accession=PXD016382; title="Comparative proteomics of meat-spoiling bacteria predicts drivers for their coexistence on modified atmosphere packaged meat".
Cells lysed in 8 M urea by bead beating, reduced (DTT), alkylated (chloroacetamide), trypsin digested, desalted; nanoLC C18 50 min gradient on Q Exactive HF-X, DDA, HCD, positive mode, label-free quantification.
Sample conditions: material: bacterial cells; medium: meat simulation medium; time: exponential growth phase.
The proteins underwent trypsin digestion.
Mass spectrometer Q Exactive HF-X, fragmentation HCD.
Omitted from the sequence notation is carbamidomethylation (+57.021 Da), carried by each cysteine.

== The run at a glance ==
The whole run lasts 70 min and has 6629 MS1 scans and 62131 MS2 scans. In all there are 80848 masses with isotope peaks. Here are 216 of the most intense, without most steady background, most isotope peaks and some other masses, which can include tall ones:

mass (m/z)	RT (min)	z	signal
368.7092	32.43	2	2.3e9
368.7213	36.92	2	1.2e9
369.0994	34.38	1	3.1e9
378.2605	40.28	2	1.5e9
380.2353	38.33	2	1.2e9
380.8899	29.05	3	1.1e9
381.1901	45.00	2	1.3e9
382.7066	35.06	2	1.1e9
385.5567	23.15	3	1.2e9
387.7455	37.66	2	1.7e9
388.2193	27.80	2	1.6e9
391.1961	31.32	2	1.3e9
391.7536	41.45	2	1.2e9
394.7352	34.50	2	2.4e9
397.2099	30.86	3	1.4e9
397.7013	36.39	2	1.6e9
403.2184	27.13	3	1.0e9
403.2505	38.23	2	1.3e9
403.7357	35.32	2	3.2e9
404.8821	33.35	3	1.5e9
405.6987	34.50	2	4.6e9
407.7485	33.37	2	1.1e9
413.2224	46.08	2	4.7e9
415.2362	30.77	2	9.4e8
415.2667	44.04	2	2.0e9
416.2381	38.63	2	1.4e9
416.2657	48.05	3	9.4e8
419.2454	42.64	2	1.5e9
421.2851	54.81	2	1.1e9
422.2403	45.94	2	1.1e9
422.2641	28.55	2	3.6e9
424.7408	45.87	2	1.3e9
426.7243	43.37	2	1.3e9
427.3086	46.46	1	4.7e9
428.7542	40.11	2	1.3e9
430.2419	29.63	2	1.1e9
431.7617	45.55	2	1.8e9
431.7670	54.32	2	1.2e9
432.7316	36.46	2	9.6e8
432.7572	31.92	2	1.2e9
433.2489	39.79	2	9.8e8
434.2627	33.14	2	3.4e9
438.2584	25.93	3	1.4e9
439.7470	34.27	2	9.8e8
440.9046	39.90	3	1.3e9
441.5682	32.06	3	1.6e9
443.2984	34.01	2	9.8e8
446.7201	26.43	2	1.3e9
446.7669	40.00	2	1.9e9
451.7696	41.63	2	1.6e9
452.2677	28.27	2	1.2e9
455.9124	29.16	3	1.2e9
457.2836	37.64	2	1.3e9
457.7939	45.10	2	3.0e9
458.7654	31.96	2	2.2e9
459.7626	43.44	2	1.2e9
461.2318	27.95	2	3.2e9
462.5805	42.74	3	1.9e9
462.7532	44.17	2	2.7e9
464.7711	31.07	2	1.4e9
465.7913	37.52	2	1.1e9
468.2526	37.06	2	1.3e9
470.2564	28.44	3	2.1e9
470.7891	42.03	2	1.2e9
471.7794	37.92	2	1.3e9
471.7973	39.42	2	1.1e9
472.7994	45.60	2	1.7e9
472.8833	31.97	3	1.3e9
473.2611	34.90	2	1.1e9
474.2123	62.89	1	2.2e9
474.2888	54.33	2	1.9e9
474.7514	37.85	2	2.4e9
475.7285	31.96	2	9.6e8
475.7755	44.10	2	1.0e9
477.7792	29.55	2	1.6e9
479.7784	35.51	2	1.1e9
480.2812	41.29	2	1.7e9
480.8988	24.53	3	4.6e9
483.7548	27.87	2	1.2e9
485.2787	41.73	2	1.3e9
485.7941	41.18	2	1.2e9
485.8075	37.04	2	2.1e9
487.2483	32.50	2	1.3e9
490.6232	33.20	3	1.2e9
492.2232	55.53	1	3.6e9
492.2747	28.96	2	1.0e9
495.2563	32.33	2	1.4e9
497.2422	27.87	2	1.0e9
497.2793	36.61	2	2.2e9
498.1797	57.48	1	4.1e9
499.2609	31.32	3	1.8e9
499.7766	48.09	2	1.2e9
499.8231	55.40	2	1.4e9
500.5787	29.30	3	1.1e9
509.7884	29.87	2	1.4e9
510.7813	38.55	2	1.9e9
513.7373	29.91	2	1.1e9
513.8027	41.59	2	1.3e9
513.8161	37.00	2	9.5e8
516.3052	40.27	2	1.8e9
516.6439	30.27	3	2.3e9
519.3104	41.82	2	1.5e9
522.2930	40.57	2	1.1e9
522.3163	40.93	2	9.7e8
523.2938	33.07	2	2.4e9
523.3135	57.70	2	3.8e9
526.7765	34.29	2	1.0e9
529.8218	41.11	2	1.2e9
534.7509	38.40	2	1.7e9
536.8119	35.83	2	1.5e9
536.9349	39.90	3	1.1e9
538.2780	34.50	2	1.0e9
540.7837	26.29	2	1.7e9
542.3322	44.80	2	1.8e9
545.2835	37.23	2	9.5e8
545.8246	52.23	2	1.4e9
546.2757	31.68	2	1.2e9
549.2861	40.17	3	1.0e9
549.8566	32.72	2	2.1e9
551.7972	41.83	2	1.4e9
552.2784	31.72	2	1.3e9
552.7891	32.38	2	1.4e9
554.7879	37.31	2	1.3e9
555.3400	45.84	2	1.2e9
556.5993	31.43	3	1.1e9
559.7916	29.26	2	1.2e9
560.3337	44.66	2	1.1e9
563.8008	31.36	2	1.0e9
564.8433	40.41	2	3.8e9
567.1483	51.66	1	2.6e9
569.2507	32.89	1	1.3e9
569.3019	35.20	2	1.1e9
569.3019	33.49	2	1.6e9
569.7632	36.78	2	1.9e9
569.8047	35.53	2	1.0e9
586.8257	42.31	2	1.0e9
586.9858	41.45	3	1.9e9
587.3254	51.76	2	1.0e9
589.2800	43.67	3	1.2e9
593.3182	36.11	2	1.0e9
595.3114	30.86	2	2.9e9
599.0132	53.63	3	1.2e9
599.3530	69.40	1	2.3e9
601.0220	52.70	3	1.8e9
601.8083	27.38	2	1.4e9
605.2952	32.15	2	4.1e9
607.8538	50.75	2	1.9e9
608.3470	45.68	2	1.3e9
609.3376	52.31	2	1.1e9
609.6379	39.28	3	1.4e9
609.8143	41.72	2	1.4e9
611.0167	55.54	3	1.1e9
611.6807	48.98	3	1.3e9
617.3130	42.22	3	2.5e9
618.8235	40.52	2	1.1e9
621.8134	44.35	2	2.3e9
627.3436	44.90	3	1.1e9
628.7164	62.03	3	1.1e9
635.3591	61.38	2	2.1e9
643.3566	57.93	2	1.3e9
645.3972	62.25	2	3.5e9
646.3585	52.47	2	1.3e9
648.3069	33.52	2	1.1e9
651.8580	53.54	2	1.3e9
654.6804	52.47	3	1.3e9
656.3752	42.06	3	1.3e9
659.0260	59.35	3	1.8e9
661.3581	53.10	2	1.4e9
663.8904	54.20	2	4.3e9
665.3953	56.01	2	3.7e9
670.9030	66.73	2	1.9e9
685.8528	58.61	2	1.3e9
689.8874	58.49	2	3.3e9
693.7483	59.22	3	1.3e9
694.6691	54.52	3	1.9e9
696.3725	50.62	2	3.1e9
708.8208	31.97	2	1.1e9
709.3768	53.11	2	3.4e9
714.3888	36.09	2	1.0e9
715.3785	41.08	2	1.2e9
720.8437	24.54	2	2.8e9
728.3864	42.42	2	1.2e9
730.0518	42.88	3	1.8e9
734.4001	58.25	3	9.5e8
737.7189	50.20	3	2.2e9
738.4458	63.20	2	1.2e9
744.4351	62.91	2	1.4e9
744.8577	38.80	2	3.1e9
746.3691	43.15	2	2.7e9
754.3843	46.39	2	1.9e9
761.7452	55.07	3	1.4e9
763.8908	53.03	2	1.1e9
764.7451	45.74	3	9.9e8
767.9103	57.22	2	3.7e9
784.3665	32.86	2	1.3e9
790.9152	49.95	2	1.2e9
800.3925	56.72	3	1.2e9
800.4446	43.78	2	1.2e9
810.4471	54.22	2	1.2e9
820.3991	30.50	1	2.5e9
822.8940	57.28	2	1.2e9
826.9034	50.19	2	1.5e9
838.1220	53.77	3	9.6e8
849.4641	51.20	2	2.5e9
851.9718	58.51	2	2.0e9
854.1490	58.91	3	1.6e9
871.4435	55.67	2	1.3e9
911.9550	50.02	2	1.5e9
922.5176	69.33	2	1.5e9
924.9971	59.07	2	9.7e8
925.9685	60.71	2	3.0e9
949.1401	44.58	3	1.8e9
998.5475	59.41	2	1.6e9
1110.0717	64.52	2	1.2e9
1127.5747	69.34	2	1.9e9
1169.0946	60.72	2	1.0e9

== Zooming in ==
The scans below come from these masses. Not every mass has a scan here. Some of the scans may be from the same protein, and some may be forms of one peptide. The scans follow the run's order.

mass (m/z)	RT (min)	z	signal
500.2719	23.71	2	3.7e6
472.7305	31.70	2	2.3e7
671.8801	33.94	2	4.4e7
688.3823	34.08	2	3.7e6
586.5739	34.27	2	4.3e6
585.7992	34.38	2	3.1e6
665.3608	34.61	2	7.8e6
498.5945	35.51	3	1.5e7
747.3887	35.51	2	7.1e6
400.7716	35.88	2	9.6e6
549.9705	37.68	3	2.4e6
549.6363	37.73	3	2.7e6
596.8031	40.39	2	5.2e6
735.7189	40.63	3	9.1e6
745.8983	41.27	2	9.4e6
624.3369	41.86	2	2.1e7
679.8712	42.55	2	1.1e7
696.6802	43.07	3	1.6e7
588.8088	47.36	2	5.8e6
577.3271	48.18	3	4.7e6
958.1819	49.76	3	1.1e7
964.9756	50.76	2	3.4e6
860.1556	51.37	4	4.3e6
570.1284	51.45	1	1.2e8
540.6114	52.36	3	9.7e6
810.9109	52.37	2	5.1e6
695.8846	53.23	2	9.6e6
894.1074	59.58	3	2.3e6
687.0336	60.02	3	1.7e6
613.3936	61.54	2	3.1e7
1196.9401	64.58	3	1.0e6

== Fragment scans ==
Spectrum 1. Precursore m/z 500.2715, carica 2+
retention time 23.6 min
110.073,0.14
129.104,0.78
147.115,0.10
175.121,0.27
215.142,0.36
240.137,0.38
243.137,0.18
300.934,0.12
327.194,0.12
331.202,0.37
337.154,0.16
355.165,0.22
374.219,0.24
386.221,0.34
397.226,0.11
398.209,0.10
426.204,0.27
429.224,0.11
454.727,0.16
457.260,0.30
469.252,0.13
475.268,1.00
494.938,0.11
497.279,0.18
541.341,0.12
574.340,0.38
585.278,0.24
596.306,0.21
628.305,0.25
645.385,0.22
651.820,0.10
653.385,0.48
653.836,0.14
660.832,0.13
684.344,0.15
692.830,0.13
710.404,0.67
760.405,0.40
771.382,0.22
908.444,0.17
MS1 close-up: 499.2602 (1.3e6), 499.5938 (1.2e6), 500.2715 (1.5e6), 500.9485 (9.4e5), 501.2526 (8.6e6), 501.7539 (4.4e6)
Ranked matches:
#1 [Gln->pyro-Glu]-QKDAVTAQR, probability 99%
From: Toxic anion resistance protein (RAK27_16020, A0AAW9JZT9)
Annotated peaks: y1 175.12 | y3 374.22 | y4 475.27 | y5 574.34 | y7 760.41 | b2 240.14 | b3 355.17 | b4 426.20 | y4-H2O 457.26 | b3-H2O 337.15 | a4 398.21

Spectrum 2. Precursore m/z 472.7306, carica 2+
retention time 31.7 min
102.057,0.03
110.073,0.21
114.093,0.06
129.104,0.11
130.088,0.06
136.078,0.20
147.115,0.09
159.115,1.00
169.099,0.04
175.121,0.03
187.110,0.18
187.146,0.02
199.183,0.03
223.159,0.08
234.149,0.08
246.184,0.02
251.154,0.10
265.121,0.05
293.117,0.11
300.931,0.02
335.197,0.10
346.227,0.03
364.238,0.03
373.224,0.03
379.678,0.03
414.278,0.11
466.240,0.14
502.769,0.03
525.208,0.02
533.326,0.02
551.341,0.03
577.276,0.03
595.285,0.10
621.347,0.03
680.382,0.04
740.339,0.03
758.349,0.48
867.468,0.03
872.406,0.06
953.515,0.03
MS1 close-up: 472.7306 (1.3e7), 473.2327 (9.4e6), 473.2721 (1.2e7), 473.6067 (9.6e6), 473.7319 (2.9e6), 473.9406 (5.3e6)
Ranked matches:
#1 SVYEMTSK, probability 99%
From: Toxic anion resistance protein (RAK27_16020, A0AAW9JZT9)
Annotated peaks: y1 147.12 | y2 234.15 | y3 335.20 | y4 466.24 | y5 595.29 | y6 758.35 | y6^2 379.68 | b2 187.11 | y1-H2O 129.10 | y1-NH3 130.09 | y5-H2O 577.28 | y6-H2O 740.34 | b2-H2O 169.10 | a2 159.12 | internal YE-CO 265.12 | internal YE 293.12 | internal YEMT 525.21 | E immonium 102.06 | Y immonium 136.08
Apparently also in the isolation window: HLITSSVEHPAVK (3+, m/z 473.27): y2 246.18 | b2 251.15 | b3 364.24 | y4 414.28 | y5 551.34 | y6 680.38 | b8 867.47 | y9 953.52

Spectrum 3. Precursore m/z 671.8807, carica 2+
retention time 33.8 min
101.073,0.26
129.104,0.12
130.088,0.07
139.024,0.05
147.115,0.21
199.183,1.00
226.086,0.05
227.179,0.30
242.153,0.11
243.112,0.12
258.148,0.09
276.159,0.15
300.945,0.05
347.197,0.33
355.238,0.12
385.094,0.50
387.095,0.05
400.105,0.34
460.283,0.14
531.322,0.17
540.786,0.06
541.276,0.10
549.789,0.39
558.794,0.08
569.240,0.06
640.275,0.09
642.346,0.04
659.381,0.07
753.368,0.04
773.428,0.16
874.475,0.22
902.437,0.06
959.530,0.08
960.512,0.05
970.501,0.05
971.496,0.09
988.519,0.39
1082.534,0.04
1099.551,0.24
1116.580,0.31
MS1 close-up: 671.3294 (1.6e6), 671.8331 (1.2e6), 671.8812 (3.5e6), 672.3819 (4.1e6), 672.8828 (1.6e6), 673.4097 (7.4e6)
Ranked matches:
#1 LIQNTNQALAEK, probability 99%
From: Toxic anion resistance protein (RAK27_16020, A0AAW9JZT9)
Annotated peaks: y1 147.12 | y2 276.16 | y3 347.20 | y4 460.28 | y5 531.32 | y6 659.38 | y7 773.43 | y8 874.48 | y9 988.52 | y10 1116.58 | y10^2 558.79 | b2 227.18 | b3 355.24 | y1-H2O 129.10 | y1-NH3 130.09 | y2-H2O 258.15 | y9-H2O 970.50 | y9-NH3 971.50 | y10-NH3 1099.55 | y10-H2O^2 549.79 | a2 199.18 | internal IQ 242.15 | internal QN 243.11 | Q immonium 101.07

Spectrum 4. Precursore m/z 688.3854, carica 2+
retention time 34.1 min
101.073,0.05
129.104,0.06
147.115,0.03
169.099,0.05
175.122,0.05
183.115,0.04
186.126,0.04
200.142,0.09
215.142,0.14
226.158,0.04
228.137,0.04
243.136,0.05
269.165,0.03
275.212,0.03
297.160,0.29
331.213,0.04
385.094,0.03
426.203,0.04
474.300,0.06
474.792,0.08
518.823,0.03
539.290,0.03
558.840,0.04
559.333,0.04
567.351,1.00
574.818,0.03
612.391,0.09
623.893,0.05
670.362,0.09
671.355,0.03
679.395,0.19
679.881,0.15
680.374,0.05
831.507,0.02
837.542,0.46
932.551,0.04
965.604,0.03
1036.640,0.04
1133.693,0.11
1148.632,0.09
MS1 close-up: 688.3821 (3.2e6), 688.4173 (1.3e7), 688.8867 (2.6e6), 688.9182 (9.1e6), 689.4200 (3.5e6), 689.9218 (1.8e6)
Ranked matches:
#1 QVSETTNDLLKK, probability 90%
From: Toxic anion resistance protein (RAK27_16020, A0AAW9JZT9)
Annotated peaks: y1 147.12 | y2 275.21 | y7 831.51 | y8 932.55 | y10 1148.63 | y10^2 574.82 | b2 228.14 | y1-H2O 129.10 | b3-H2O 297.16 | b4-H2O 426.20 | a1 101.07 | a2 200.14
Apparently also in the isolation window: EIPAQPKPVIQR (2+, m/z 688.42): y1 175.12 | b2 243.14 | b5 539.29 | y5 612.39 | y7 837.54 | y8 965.60 | y9 1036.64 | y10 1133.69

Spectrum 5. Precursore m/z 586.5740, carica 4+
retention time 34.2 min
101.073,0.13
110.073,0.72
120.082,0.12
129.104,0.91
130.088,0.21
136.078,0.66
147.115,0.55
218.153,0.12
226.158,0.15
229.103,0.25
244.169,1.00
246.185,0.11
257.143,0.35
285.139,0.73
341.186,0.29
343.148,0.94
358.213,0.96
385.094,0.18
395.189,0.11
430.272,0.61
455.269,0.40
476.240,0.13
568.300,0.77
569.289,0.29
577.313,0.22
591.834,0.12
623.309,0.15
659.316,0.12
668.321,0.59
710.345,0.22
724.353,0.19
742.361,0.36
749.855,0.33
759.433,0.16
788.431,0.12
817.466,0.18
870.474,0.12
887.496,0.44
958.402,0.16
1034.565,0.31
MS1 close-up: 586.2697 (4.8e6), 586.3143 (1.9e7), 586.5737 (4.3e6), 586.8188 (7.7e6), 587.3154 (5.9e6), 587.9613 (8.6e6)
Ranked matches: unknown

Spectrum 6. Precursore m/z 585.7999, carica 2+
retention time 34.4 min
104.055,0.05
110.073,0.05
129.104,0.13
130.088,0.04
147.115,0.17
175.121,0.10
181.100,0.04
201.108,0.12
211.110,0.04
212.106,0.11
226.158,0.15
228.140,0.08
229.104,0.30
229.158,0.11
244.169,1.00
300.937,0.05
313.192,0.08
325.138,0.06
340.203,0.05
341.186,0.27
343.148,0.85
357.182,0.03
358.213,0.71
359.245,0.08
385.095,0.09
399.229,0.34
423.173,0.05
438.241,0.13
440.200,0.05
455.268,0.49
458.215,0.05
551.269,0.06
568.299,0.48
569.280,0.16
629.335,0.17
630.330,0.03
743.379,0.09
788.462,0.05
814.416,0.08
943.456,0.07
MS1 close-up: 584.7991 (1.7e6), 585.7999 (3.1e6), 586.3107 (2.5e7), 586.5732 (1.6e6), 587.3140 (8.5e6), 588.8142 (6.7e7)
Ranked matches:
#1 LNEANPDELR, probability 90%
From: Toxic anion resistance protein (RAK27_16020, A0AAW9JZT9)
Annotated peaks: y1 175.12 | y5 629.34 | y6 743.38 | y7 814.42 | y8 943.46 | b2 228.14 | b3 357.18 | b2-NH3 211.11

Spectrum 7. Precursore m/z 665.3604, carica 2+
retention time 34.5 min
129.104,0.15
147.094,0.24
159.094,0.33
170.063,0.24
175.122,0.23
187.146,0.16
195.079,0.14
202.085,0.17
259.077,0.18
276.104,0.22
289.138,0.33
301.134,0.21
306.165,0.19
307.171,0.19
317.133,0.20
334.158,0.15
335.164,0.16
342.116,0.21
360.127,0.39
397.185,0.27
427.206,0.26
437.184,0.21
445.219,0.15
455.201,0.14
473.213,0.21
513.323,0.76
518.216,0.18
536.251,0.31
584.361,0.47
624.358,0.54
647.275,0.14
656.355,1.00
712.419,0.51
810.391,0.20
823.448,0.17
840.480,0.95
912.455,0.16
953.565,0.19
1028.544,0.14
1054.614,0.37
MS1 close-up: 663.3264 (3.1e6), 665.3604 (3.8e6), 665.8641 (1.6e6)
Ranked matches:
#1 QM[Oxidation]TIQQAPQIR, probability 99%
From: Toxic anion resistance protein (RAK27_16020, A0AAW9JZT9)
Annotated peaks: y1 175.12 | y4 513.32 | y5 584.36 | y6 712.42 | y7 840.48 | y8 953.57 | y9 1054.61 | b2 276.10 | y7-NH3 823.45 | b2-NH3 259.08 | b3-NH3 360.13 | b4-NH3 473.21 | precursor-H2O^2 656.36

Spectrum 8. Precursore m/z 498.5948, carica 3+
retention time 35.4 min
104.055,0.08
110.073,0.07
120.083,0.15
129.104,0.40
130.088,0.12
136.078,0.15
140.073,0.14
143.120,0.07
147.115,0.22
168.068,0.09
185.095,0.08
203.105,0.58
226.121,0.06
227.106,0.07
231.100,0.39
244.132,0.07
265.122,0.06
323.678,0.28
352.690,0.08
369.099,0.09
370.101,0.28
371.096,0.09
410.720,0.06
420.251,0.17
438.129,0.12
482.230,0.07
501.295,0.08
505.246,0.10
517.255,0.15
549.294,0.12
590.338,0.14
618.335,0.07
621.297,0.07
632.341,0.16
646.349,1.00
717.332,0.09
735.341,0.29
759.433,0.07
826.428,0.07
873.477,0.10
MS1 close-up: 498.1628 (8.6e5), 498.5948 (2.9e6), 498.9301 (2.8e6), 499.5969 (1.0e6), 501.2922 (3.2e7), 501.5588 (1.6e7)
Ranked matches:
#1 TEFDKNIPESSVK, probability 99%
From: Toxic anion resistance protein (RAK27_16020, A0AAW9JZT9)
Annotated peaks: y1 147.12 | y4 420.25 | y5 549.29 | y6 646.35 | y6^2 323.68 | y7 759.43 | y8 873.48 | y9^2 501.30 | y11^2 632.34 | b2 231.10 | b5 621.30 | b6 735.34 | y1-H2O 129.10 | y1-NH3 130.09 | b6-H2O 717.33 | a2 203.11 | internal PE 227.11 | internal DK 244.13 | internal FDKN 505.25 | F immonium 120.08

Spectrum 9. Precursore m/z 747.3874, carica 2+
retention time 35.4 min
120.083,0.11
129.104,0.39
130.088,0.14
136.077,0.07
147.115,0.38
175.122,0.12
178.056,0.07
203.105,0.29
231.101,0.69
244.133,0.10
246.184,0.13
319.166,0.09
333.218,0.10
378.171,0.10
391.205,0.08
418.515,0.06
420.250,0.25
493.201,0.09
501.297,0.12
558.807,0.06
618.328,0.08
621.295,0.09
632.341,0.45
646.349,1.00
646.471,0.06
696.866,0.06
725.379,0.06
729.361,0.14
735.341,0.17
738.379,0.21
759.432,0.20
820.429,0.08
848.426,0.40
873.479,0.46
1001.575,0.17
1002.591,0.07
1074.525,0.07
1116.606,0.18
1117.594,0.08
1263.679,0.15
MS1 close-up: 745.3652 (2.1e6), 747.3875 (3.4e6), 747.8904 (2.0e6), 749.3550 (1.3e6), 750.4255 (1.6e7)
The same neutral mass as scan 8, in a different charge state and at about the same time. The peaks in common include that scan's b5, b6, y1, y4, y6, y7, y8 and y11^2.
Ranked matches:
#1 TEFDKNIPESSVK, probability 99%
From: Toxic anion resistance protein (RAK27_16020, A0AAW9JZT9)
Annotated peaks: y1 147.12 | y2 246.18 | y3 333.22 | y4 420.25 | y6 646.35 | y7 759.43 | y8 873.48 | y9 1001.58 | y10 1116.61 | y10^2 558.81 | y11 1263.68 | y11^2 632.34 | y12^2 696.87 | b2 231.10 | b3 378.17 | b4 493.20 | b5 621.30 | b6 735.34 | b7 848.43 | b9 1074.53 | y1-H2O 129.10 | y1-NH3 130.09 | a2 203.11 | a7 820.43 | precursor-H2O^2 738.38 | internal DK 244.13 | internal FDK 391.21 | F immonium 120.08

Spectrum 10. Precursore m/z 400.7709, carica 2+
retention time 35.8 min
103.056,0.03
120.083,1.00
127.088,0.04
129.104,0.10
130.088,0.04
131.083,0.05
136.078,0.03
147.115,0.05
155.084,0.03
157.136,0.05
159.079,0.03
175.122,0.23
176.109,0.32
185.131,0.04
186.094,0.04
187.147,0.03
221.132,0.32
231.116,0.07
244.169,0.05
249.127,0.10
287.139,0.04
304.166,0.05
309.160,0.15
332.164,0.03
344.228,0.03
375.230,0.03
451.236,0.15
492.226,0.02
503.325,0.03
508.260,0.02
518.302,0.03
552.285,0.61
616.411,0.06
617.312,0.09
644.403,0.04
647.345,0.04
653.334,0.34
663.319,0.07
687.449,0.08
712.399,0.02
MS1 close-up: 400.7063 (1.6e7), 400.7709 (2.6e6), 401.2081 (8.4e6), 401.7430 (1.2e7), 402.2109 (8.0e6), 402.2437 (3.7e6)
Ranked matches:
#1 IAIKLDK, probability 90%
From: Toxic anion resistance protein (RAK27_16020, A0AAW9JZT9)
Annotated peaks: y1 147.12 | y3 375.23 | y4 503.33 | y5 616.41 | y6 687.45 | y6^2 344.23 | b2 185.13 | y1-H2O 129.10 | y1-NH3 130.09 | a2 157.14

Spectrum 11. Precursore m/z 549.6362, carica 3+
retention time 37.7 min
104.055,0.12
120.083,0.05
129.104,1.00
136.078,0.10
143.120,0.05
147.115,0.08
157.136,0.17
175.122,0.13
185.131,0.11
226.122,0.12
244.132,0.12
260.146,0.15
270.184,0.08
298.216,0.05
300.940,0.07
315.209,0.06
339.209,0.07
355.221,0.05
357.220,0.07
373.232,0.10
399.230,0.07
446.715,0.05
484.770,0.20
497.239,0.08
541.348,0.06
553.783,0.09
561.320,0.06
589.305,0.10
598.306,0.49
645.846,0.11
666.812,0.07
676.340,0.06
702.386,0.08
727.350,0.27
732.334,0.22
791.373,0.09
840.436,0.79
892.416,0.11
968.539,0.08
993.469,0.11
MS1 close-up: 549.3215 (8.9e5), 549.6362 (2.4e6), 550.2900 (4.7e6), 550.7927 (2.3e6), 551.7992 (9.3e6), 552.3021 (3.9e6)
Ranked matches:
#1 DKLLALTTDDNSGKR, probability 99%
From: Toxic anion resistance protein (RAK27_16020, A0AAW9JZT9)
Annotated peaks: y1 175.12 | y5 561.32 | y6 676.34 | y7 791.37 | y8 892.42 | y8^2 446.72 | y9 993.47 | y9^2 497.24 | y10^2 553.78 | y11^2 589.31 | y12^2 645.85 | y13^2 702.39 | b2 244.13 | b3 357.22 | b5 541.35 | b2-H2O 226.12 | b3-H2O 339.21 | internal LLA 298.22
Apparently also in the isolation window: MKLEPYYR (2+, m/z 550.29): b2 260.15 | b3 373.23 | y4 598.31 | y5 727.35 | y6 840.44 | y7 968.54

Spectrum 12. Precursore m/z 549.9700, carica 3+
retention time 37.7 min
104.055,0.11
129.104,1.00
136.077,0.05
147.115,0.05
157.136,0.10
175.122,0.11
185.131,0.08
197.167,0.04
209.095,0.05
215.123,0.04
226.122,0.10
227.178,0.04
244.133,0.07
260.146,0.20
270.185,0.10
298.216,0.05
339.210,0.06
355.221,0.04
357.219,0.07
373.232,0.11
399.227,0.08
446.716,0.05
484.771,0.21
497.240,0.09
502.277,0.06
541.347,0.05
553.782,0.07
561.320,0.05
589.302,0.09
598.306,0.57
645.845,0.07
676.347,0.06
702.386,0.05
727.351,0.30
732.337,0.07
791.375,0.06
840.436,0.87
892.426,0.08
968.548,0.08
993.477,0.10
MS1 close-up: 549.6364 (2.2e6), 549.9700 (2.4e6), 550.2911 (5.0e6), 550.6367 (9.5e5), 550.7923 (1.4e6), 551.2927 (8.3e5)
Ranked matches:
#1 DKLLALTTDDNSGKR as its M+1 isotope, probability 99%
From: Toxic anion resistance protein (RAK27_16020, A0AAW9JZT9)
Annotated peaks: y1 175.12 | y5 561.32 | y6 676.35 | y7 791.38 | y8 892.43 | y8^2 446.72 | y9 993.48 | y9^2 497.24 | y10^2 553.78 | y11^2 589.30 | y12^2 645.85 | y13^2 702.39 | b2 244.13 | b3 357.22 | b5 541.35 | b2-H2O 226.12 | b3-H2O 339.21 | internal LLA 298.22

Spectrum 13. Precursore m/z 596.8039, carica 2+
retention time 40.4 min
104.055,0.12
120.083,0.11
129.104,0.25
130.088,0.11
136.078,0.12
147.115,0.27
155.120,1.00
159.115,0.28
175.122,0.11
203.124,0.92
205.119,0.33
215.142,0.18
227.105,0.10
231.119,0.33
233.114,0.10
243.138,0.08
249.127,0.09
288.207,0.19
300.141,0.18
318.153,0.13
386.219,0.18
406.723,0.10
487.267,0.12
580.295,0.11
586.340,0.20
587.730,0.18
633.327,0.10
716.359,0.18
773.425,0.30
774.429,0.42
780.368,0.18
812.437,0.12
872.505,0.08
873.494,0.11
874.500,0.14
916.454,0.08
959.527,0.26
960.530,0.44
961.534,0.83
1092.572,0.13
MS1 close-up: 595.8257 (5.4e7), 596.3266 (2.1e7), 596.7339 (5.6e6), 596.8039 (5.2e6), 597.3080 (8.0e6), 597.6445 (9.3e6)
Ranked matches:
#1 ELAVM[Oxidation]ETDLR, probability 90%
From: Toxic anion resistance protein (RAK27_16020, A0AAW9JZT9)
Annotated peaks: y1 175.12 | y2 288.21 | y5 633.33 | y6 780.37 | b2 243.14 | y4-NH3 487.27 | a2 215.14 | M immonium 104.06

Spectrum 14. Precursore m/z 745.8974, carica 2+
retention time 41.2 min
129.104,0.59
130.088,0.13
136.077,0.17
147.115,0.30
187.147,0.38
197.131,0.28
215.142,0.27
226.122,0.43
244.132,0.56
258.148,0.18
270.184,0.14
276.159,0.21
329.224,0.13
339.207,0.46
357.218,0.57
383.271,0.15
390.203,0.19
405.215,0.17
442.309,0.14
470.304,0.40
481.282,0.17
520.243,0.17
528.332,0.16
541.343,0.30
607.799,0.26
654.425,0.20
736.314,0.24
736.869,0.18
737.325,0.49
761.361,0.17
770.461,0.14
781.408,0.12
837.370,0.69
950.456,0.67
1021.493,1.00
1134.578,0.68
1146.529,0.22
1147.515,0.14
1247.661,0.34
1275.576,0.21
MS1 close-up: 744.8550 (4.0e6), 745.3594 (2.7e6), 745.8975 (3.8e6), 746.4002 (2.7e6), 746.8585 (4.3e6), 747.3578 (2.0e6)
Relative to scan 11, the neutral mass is about 156.11 Da lighter. Recurring here: that scan's b2, b3 and b5. Shifted by that mass: scan 11's y5 to 405.22 (y4 here), y6 to 520.24 (y5 here), y8 to 736.31 (y7 here), y9 to 837.37 (y8 here).
Ranked matches:
#1 DKLLALTTDDNSGK, probability 99%
From: Toxic anion resistance protein (RAK27_16020, A0AAW9JZT9)
Annotated peaks: y1 147.12 | y4 405.22 | y5 520.24 | y7 736.31 | y8 837.37 | y9 950.46 | y10 1021.49 | y11 1134.58 | y12 1247.66 | b2 244.13 | b3 357.22 | b4 470.30 | b5 541.34 | b6 654.43 | y1-H2O 129.10 | y1-NH3 130.09 | b2-H2O 226.12 | b3-H2O 339.21 | a3 329.22 | a4 442.31 | internal LT-CO 187.15 | internal LT-H2O 197.13 | internal LT 215.14

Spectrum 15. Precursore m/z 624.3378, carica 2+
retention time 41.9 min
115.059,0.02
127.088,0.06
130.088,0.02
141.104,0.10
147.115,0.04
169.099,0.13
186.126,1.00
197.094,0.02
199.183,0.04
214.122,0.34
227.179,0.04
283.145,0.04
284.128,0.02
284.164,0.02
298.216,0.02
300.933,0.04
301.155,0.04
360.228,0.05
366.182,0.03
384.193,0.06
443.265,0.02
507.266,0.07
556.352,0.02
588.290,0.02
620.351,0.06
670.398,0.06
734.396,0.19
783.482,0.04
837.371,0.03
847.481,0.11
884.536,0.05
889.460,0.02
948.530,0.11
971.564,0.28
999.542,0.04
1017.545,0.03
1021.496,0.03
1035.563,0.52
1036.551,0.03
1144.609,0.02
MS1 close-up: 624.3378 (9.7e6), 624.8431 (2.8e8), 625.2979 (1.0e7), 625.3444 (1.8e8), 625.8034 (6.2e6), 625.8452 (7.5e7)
Relative to scan 14, the neutral mass is about 243.12 Da lighter. The peaks in common include that scan's y1, y8 and y10. Shifted by that mass: scan 14's b4 to 227.18 (b2 here), b5 to 298.22 (b3 here).
Ranked matches:
#1 LLALTTDDNSGK, probability 90%
From: Toxic anion resistance protein (RAK27_16020, A0AAW9JZT9)
Annotated peaks: y1 147.12 | y8 837.37 | y10 1021.50 | b2 227.18 | b3 298.22 | y1-NH3 130.09 | y2-H2O 186.13 | a2 199.18
Apparently also in the isolation window: NVSTINLM[Oxidation]NVK (2+, m/z 624.84): b2 214.12 | b3 301.16 | y3 360.23 | y4 507.27 | y5 620.35 | y6 734.40 | y7 847.48 | b8 889.46 | y8 948.53 | y9 1035.56

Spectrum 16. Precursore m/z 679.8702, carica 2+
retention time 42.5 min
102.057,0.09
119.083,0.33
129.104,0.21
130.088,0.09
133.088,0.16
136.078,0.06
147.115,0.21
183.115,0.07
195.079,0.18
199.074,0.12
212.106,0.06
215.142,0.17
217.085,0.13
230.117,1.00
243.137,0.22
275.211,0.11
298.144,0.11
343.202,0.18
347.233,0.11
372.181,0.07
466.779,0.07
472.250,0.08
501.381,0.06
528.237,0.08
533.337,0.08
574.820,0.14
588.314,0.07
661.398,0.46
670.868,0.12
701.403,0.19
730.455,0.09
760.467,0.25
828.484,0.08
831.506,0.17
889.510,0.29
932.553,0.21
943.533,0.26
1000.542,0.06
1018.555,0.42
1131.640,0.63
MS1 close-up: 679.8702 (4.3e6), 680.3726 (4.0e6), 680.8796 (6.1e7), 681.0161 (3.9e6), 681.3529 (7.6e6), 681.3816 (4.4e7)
Relative to scan 4, this peptide measures about 17.03 Da lighter. The peaks in common include scan 4's y1, y2, y7, y8 and y10^2.
Ranked matches:
#1 [Gln->pyro-Glu]-QVSETTNDLLKK, probability 99%
From: Toxic anion resistance protein (RAK27_16020, A0AAW9JZT9)
Annotated peaks: y1 147.12 | y2 275.21 | y4 501.38 | y6 730.46 | y7 831.51 | y8 932.55 | y8^2 466.78 | y10^2 574.82 | b3 298.14 | b5 528.24 | y1-H2O 129.10 | y1-NH3 130.09 | a2 183.12 | precursor-H2O^2 670.87 | E immonium 102.06

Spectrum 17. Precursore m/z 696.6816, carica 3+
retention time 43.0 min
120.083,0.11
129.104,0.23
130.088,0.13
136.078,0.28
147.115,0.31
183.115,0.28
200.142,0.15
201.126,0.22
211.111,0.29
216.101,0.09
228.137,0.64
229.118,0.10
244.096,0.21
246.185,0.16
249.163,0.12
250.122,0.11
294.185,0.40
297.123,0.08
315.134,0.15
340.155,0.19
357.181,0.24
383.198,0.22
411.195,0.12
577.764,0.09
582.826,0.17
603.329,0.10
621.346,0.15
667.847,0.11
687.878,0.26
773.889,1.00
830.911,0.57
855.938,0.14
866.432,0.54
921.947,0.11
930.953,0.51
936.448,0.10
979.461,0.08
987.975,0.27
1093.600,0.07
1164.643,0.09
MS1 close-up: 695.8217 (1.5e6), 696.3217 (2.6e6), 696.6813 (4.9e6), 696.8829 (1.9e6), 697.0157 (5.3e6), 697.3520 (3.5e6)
Ranked matches:
#1 LNEANPDELRAEDNNVFK, probability 99%
From: Toxic anion resistance protein (RAK27_16020, A0AAW9JZT9)
Annotated peaks: y1 147.12 | y2 294.19 | y5 621.35 | y8 936.45 | y10^2 603.33 | y11^2 667.85 | y13^2 773.89 | y14^2 830.91 | y15^2 866.43 | y16^2 930.95 | y17^2 987.98 | b2 228.14 | b3 357.18 | y1-H2O 129.10 | y1-NH3 130.09 | y16-H2O^2 921.95 | y17-NH3^2 979.46 | b2-NH3 211.11 | b3-NH3 340.16 | b4-NH3 411.20 | a2 200.14 | internal NE-CO 216.10 | internal NE 244.10 | internal NEA-H2O 297.12 | internal NEA 315.13 | F immonium 120.08

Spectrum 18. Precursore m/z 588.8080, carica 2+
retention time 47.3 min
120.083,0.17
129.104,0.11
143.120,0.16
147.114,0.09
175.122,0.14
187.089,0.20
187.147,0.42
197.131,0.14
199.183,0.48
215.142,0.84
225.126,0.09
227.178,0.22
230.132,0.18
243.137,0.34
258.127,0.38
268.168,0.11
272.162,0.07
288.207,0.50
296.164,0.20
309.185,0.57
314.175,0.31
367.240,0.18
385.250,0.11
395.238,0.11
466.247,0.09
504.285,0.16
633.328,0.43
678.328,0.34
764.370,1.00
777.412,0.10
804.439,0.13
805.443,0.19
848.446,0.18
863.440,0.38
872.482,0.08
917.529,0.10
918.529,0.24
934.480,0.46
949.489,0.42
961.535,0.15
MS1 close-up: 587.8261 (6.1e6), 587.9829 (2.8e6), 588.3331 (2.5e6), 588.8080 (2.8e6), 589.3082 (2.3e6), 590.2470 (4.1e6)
Compared with scan 13, this peptide measures about 15.99 Da lighter. The peaks in common include scan 13's b2, y1, y2 and y5. Moved by the same mass: that scan's y6 to 764.37.
Ranked matches:
#1 ELAVMETDLR, probability 99%
From: Toxic anion resistance protein (RAK27_16020, A0AAW9JZT9)
Annotated peaks: y1 175.12 | y2 288.21 | y4 504.29 | y5 633.33 | y6 764.37 | y7 863.44 | y8 934.48 | b2 243.14 | b3 314.18 | b2-H2O 225.13 | b3-H2O 296.16 | b4-H2O 395.24 | a2 215.14

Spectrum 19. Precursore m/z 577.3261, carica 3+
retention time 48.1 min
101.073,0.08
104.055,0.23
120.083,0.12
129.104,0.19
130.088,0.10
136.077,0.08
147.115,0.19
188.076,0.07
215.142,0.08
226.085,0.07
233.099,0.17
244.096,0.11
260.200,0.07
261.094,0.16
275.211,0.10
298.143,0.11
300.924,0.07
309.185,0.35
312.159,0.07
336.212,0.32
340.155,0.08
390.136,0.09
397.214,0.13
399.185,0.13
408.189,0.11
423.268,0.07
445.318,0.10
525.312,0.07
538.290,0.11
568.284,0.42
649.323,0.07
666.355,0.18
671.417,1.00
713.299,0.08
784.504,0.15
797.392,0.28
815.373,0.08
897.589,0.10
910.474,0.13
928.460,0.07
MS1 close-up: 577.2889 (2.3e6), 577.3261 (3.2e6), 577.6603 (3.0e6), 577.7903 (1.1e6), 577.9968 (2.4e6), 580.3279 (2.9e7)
Ranked matches:
#1 MEELQTTLIPEAVKK, probability 99%
From: Toxic anion resistance protein (RAK27_16020, A0AAW9JZT9)
Annotated peaks: y1 147.12 | y2 275.21 | y4 445.32 | y6 671.42 | y6^2 336.21 | y7 784.50 | y8 897.59 | b2 261.09 | b3 390.14 | y1-H2O 129.10 | y1-NH3 130.09 | b7-H2O 815.37 | b8-H2O 928.46 | a2 233.10 | internal TL 215.14 | internal PEA 298.14 | internal PEAV 397.21 | internal PEAVK 525.31 | Q immonium 101.07 | M immonium 104.06
Apparently also in the isolation window: QDIMQDYLK (2+, m/z 577.29): b2 244.10 | y2 260.20 | y3 423.27 | y4 538.29 | y5 666.36 | y6 797.39

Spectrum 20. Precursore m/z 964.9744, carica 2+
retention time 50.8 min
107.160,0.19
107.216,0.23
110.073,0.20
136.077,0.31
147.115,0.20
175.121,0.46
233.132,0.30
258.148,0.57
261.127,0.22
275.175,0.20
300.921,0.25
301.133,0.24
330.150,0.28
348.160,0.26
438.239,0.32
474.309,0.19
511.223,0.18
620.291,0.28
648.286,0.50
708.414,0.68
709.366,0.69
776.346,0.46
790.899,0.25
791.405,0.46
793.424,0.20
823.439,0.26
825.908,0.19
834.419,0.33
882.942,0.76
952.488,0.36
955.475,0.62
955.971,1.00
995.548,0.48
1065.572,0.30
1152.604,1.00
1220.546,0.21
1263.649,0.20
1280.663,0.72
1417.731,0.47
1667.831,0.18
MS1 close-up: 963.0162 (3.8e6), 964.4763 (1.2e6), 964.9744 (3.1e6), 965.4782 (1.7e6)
Ranked matches:
#1 YPSYHQSLEDYASVLR as its M+1 isotope, probability 90%
From: Peptidoglycan hydrolase (RAK27_15350, A0AAW9KA68)
Annotated peaks: y1 175.12 | y4 474.31 | y6 708.41 | y7 823.44 | y8 952.49 | y9 1065.57 | y10 1152.60 | y11 1280.66 | y12 1417.73 | y12^2 709.37 | y13^2 790.90 | y14 1667.83 | y14^2 834.42 | y15^2 882.94 | b2 261.13 | b3 348.16 | b4 511.22 | b5 648.29 | b6 776.35 | b10 1220.55 | y11-NH3 1263.65 | y14-NH3^2 825.91 | b3-H2O 330.15 | a2 233.13 | a5 620.29 | precursor-H2O^2 955.48 | precursor-NH3^2 955.97 | internal ASV 258.15 | internal YH 301.13 | H immonium 110.07 | Y immonium 136.08 | y13^2 13C 791.41

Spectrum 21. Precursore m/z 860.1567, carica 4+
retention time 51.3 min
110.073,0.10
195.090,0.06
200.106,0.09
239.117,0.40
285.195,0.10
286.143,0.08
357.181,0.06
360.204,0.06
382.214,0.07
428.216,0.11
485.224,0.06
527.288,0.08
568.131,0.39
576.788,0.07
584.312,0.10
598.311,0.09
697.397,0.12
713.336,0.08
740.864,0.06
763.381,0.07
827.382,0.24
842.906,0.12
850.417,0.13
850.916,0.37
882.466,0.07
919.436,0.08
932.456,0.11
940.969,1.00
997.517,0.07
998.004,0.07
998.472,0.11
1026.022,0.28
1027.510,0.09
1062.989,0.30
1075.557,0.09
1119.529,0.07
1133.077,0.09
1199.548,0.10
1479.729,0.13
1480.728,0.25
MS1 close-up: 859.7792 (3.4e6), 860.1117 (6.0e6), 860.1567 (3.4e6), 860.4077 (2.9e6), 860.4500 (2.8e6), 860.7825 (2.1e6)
Ranked matches:
#1 LGEFSHSMLNHVQNQDTGEIGDSLNDLM[Oxidation]YR as its M+1 isotope, probability 90%
From: Toxic anion resistance protein (RAK27_16020, A0AAW9JZT9)
Annotated peaks: y3 485.22 | y4 598.31 | y5 713.34 | y6 827.38 | y8 1027.51 | y10 1199.55 | b13 1480.73 | b13^2 740.86 | b16^2 919.44 | b18^2 998.47 | b19^2 1062.99 | b20^2 1119.53 | y6-CH4SO 763.38 | internal IGD 286.14 | internal GEIG 357.18 | H immonium 110.07

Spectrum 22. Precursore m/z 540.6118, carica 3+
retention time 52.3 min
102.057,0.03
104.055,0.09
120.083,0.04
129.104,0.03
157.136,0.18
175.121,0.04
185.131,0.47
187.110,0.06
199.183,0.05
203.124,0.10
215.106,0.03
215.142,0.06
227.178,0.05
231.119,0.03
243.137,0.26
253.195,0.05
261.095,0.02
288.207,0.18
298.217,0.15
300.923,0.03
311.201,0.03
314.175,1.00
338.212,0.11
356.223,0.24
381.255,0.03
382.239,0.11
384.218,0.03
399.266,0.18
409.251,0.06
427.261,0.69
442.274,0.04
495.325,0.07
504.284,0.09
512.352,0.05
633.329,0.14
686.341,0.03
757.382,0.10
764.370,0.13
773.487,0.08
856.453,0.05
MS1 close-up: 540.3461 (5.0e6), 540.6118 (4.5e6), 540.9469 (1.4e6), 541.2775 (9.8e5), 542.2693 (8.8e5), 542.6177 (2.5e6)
Against scan 18, the neutral mass is about 443.21 Da heavier. Shared peaks include that scan's y1, y2, y4, y5 and y6. Shifted by that mass: scan 18's b2 to 686.34 (b6 here), b3 to 757.38 (b7 here).
Ranked matches:
#1 DAEKELAVMETDLR, probability 99%
From: Toxic anion resistance protein (RAK27_16020, A0AAW9JZT9)
Annotated peaks: y1 175.12 | y2 288.21 | y4 504.28 | y5 633.33 | y6 764.37 | b6 686.34 | b7 757.38 | b8 856.45 | E immonium 102.06 | M immonium 104.06

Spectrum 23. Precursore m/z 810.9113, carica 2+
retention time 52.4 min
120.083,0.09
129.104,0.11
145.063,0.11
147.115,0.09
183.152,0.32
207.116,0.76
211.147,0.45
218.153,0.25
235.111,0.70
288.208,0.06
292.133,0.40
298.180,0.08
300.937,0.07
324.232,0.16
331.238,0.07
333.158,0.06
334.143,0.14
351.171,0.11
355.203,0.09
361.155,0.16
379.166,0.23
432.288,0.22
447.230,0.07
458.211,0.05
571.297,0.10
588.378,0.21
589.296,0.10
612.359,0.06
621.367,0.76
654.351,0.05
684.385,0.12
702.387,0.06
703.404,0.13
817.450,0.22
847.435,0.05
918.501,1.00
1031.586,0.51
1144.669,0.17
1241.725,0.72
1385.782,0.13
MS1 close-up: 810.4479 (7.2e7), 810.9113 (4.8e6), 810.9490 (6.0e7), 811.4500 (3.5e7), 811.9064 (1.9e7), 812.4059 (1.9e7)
Ranked matches: no confident match

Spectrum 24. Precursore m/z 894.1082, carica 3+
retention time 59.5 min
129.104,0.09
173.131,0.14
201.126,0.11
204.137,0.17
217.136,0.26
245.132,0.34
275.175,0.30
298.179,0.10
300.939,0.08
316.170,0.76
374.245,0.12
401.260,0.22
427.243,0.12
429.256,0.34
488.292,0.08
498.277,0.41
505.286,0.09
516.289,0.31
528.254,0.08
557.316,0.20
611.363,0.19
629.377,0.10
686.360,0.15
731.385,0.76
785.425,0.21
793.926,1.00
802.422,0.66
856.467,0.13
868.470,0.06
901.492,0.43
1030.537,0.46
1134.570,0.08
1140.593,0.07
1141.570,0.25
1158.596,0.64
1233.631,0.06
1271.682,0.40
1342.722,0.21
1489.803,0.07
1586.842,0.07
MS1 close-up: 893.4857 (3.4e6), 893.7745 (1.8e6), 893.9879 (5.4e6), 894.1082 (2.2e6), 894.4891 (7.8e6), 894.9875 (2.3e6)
Ranked matches:
#1 KAEASNDQM[Oxidation]DVQIVNDLNQFLDR as its M+1 isotope, probability 40%
#2 DVMETM[Oxidation]IQDSGIPITEMRVDGGAAK, probability 5%
Another sequence also explains some of the peaks.
From: Toxic anion resistance protein (RAK27_16020, A0AAW9JZT9), if the peptide is right
Annotated peaks (best match): y9 1134.57 | y10 1233.63

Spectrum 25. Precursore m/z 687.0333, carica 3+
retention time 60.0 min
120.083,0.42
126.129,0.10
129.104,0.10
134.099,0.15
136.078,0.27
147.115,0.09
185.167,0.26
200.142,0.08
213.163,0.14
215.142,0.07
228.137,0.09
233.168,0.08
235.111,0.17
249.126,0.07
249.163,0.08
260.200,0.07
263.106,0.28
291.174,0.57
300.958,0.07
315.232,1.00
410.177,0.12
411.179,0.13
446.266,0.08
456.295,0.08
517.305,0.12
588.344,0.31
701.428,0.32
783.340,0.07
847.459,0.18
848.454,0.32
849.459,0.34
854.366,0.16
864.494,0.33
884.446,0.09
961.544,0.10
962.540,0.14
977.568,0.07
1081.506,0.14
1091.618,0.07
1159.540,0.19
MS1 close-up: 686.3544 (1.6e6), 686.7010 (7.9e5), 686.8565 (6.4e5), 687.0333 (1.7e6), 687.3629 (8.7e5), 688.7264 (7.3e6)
Ranked matches:
#1 NKDYFDALNIYIAAGELK as its M+1 isotope, probability 99%
From: Toxic anion resistance protein (RAK27_16020, A0AAW9JZT9)
Annotated peaks: y1 147.12 | y2 260.20 | y4 446.27 | y5 517.31 | y6 588.34 | y7 701.43 | y8 864.49 | y10 1091.62 | b6 783.34 | b9 1081.51 | y1-H2O 129.10 | y8-NH3 847.46 | F immonium 120.08 | Y immonium 136.08

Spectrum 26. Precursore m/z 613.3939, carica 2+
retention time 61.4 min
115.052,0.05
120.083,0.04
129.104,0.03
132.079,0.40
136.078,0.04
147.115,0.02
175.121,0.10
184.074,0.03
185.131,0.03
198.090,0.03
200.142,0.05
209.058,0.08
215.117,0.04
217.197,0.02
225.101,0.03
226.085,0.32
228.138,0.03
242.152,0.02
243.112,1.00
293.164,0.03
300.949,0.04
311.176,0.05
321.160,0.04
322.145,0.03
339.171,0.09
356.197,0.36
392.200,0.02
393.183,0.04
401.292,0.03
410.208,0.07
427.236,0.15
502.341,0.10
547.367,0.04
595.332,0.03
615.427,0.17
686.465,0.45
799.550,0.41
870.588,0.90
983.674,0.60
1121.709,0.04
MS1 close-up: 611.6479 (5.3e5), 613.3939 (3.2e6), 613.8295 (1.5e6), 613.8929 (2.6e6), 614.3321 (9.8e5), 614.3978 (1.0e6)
Ranked matches:
#1 NQIAIALTLLR, probability 99%
From: Toxic anion resistance protein (RAK27_16020, A0AAW9JZT9)
Annotated peaks: y1 175.12 | y3 401.29 | y4 502.34 | y5 615.43 | y6 686.47 | y7 799.55 | y8 870.59 | y9 983.67 | b2 243.11 | b3 356.20 | b4 427.24 | y10-H2O^2 547.37 | b2-H2O 225.10 | b2-NH3 226.09 | b3-NH3 339.17 | b4-NH3 410.21 | a2 215.12 | internal IA 185.13 | internal QI 242.15

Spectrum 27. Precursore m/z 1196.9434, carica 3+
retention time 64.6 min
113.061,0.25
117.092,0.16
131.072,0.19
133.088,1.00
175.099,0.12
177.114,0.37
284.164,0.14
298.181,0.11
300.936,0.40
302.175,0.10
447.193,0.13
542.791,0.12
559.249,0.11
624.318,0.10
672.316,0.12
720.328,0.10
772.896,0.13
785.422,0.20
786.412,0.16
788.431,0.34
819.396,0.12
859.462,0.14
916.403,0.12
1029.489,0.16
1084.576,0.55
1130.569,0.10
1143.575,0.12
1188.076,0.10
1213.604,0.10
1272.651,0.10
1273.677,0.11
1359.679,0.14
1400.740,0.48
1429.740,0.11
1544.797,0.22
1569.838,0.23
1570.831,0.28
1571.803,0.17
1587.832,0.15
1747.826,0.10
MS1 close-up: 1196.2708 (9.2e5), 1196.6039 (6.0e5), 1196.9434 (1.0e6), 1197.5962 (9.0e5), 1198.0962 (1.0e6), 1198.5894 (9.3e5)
Ranked matches:
#1 EVNSELEDLLANPFSDATAPLSSTPQAPLQESSK as its M+3 isotope, probability 85%
From: Toxic anion resistance protein (RAK27_16020, A0AAW9JZT9)
Annotated peaks: y7 788.43 | y8 859.46 | y10 1084.58 | y10^2 542.79 | y12 1272.65 | y13 1359.68 | y15 1569.84 | y15^2 785.42 | b5 559.25 | b6 672.32 | b8 916.40 | b9 1029.49 | b11 1213.60 | b14 1571.80 | internal PLS 298.18 | internal PFSD 447.19 | y15 13C 1570.83

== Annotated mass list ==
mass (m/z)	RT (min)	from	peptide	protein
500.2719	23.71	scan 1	[Gln->pyro-Glu]-QKDAVTAQR	Toxic anion resistance protein (A0AAW9JZT9)
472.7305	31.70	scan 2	SVYEMTSK	Toxic anion resistance protein (A0AAW9JZT9)
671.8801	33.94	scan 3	LIQNTNQALAEK	Toxic anion resistance protein (A0AAW9JZT9)
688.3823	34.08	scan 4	QVSETTNDLLKK	Toxic anion resistance protein (A0AAW9JZT9)
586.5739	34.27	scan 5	not assigned	-
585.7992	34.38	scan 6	LNEANPDELR	Toxic anion resistance protein (A0AAW9JZT9)
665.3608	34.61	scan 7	QM[Oxidation]TIQQAPQIR	Toxic anion resistance protein (A0AAW9JZT9)
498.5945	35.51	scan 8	TEFDKNIPESSVK	Toxic anion resistance protein (A0AAW9JZT9)
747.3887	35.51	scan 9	TEFDKNIPESSVK	Toxic anion resistance protein (A0AAW9JZT9)
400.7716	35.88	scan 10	IAIKLDK	Toxic anion resistance protein (A0AAW9JZT9)
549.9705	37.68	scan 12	DKLLALTTDDNSGKR as its M+1 isotope	Toxic anion resistance protein (A0AAW9JZT9)
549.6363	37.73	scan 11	DKLLALTTDDNSGKR	Toxic anion resistance protein (A0AAW9JZT9)
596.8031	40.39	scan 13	ELAVM[Oxidation]ETDLR	Toxic anion resistance protein (A0AAW9JZT9)
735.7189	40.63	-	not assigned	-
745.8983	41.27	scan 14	DKLLALTTDDNSGK	Toxic anion resistance protein (A0AAW9JZT9)
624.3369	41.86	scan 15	LLALTTDDNSGK	Toxic anion resistance protein (A0AAW9JZT9)
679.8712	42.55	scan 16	[Gln->pyro-Glu]-QVSETTNDLLKK	Toxic anion resistance protein (A0AAW9JZT9)
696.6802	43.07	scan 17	LNEANPDELRAEDNNVFK	Toxic anion resistance protein (A0AAW9JZT9)
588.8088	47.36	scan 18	ELAVMETDLR	Toxic anion resistance protein (A0AAW9JZT9)
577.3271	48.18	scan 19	MEELQTTLIPEAVKK	Toxic anion resistance protein (A0AAW9JZT9)
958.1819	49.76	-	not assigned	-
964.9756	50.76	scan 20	YPSYHQSLEDYASVLR as its M+1 isotope	Peptidoglycan hydrolase (A0AAW9KA68)
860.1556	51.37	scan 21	LGEFSHSMLNHVQNQDTGEIGDSLNDLM[Oxidation]YR as its M+1 isotope	Toxic anion resistance protein (A0AAW9JZT9)
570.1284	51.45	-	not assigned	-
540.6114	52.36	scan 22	DAEKELAVMETDLR	Toxic anion resistance protein (A0AAW9JZT9)
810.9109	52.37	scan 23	not assigned	-
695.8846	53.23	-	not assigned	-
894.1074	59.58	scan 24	KAEASNDQM[Oxidation]DVQIVNDLNQFLDR as its M+1 isotope (only a guess)	Toxic anion resistance protein (A0AAW9JZT9), if the peptide is right
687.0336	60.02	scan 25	NKDYFDALNIYIAAGELK as its M+1 isotope	Toxic anion resistance protein (A0AAW9JZT9)
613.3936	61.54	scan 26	NQIAIALTLLR	Toxic anion resistance protein (A0AAW9JZT9)
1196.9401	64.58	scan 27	EVNSELEDLLANPFSDATAPLSSTPQAPLQESSK as its M+3 isotope	Toxic anion resistance protein (A0AAW9JZT9)

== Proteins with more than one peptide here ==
- Scans 1, 2, 3, 4, 6, 7, 8, 9, 10, 11, 12, 13, 14, 15, 16, 17, 18, 19, 21, 22, 25, 26 and 27: 19 peptides of Toxic anion resistance protein (RAK27_16020, A0AAW9JZT9). These scans cover residues 2-48, 93-140, 149-156, 167-173, 192-224, 259-281, 295-326 and 379-407 of its 408 residues. Scan 24 may belong here too.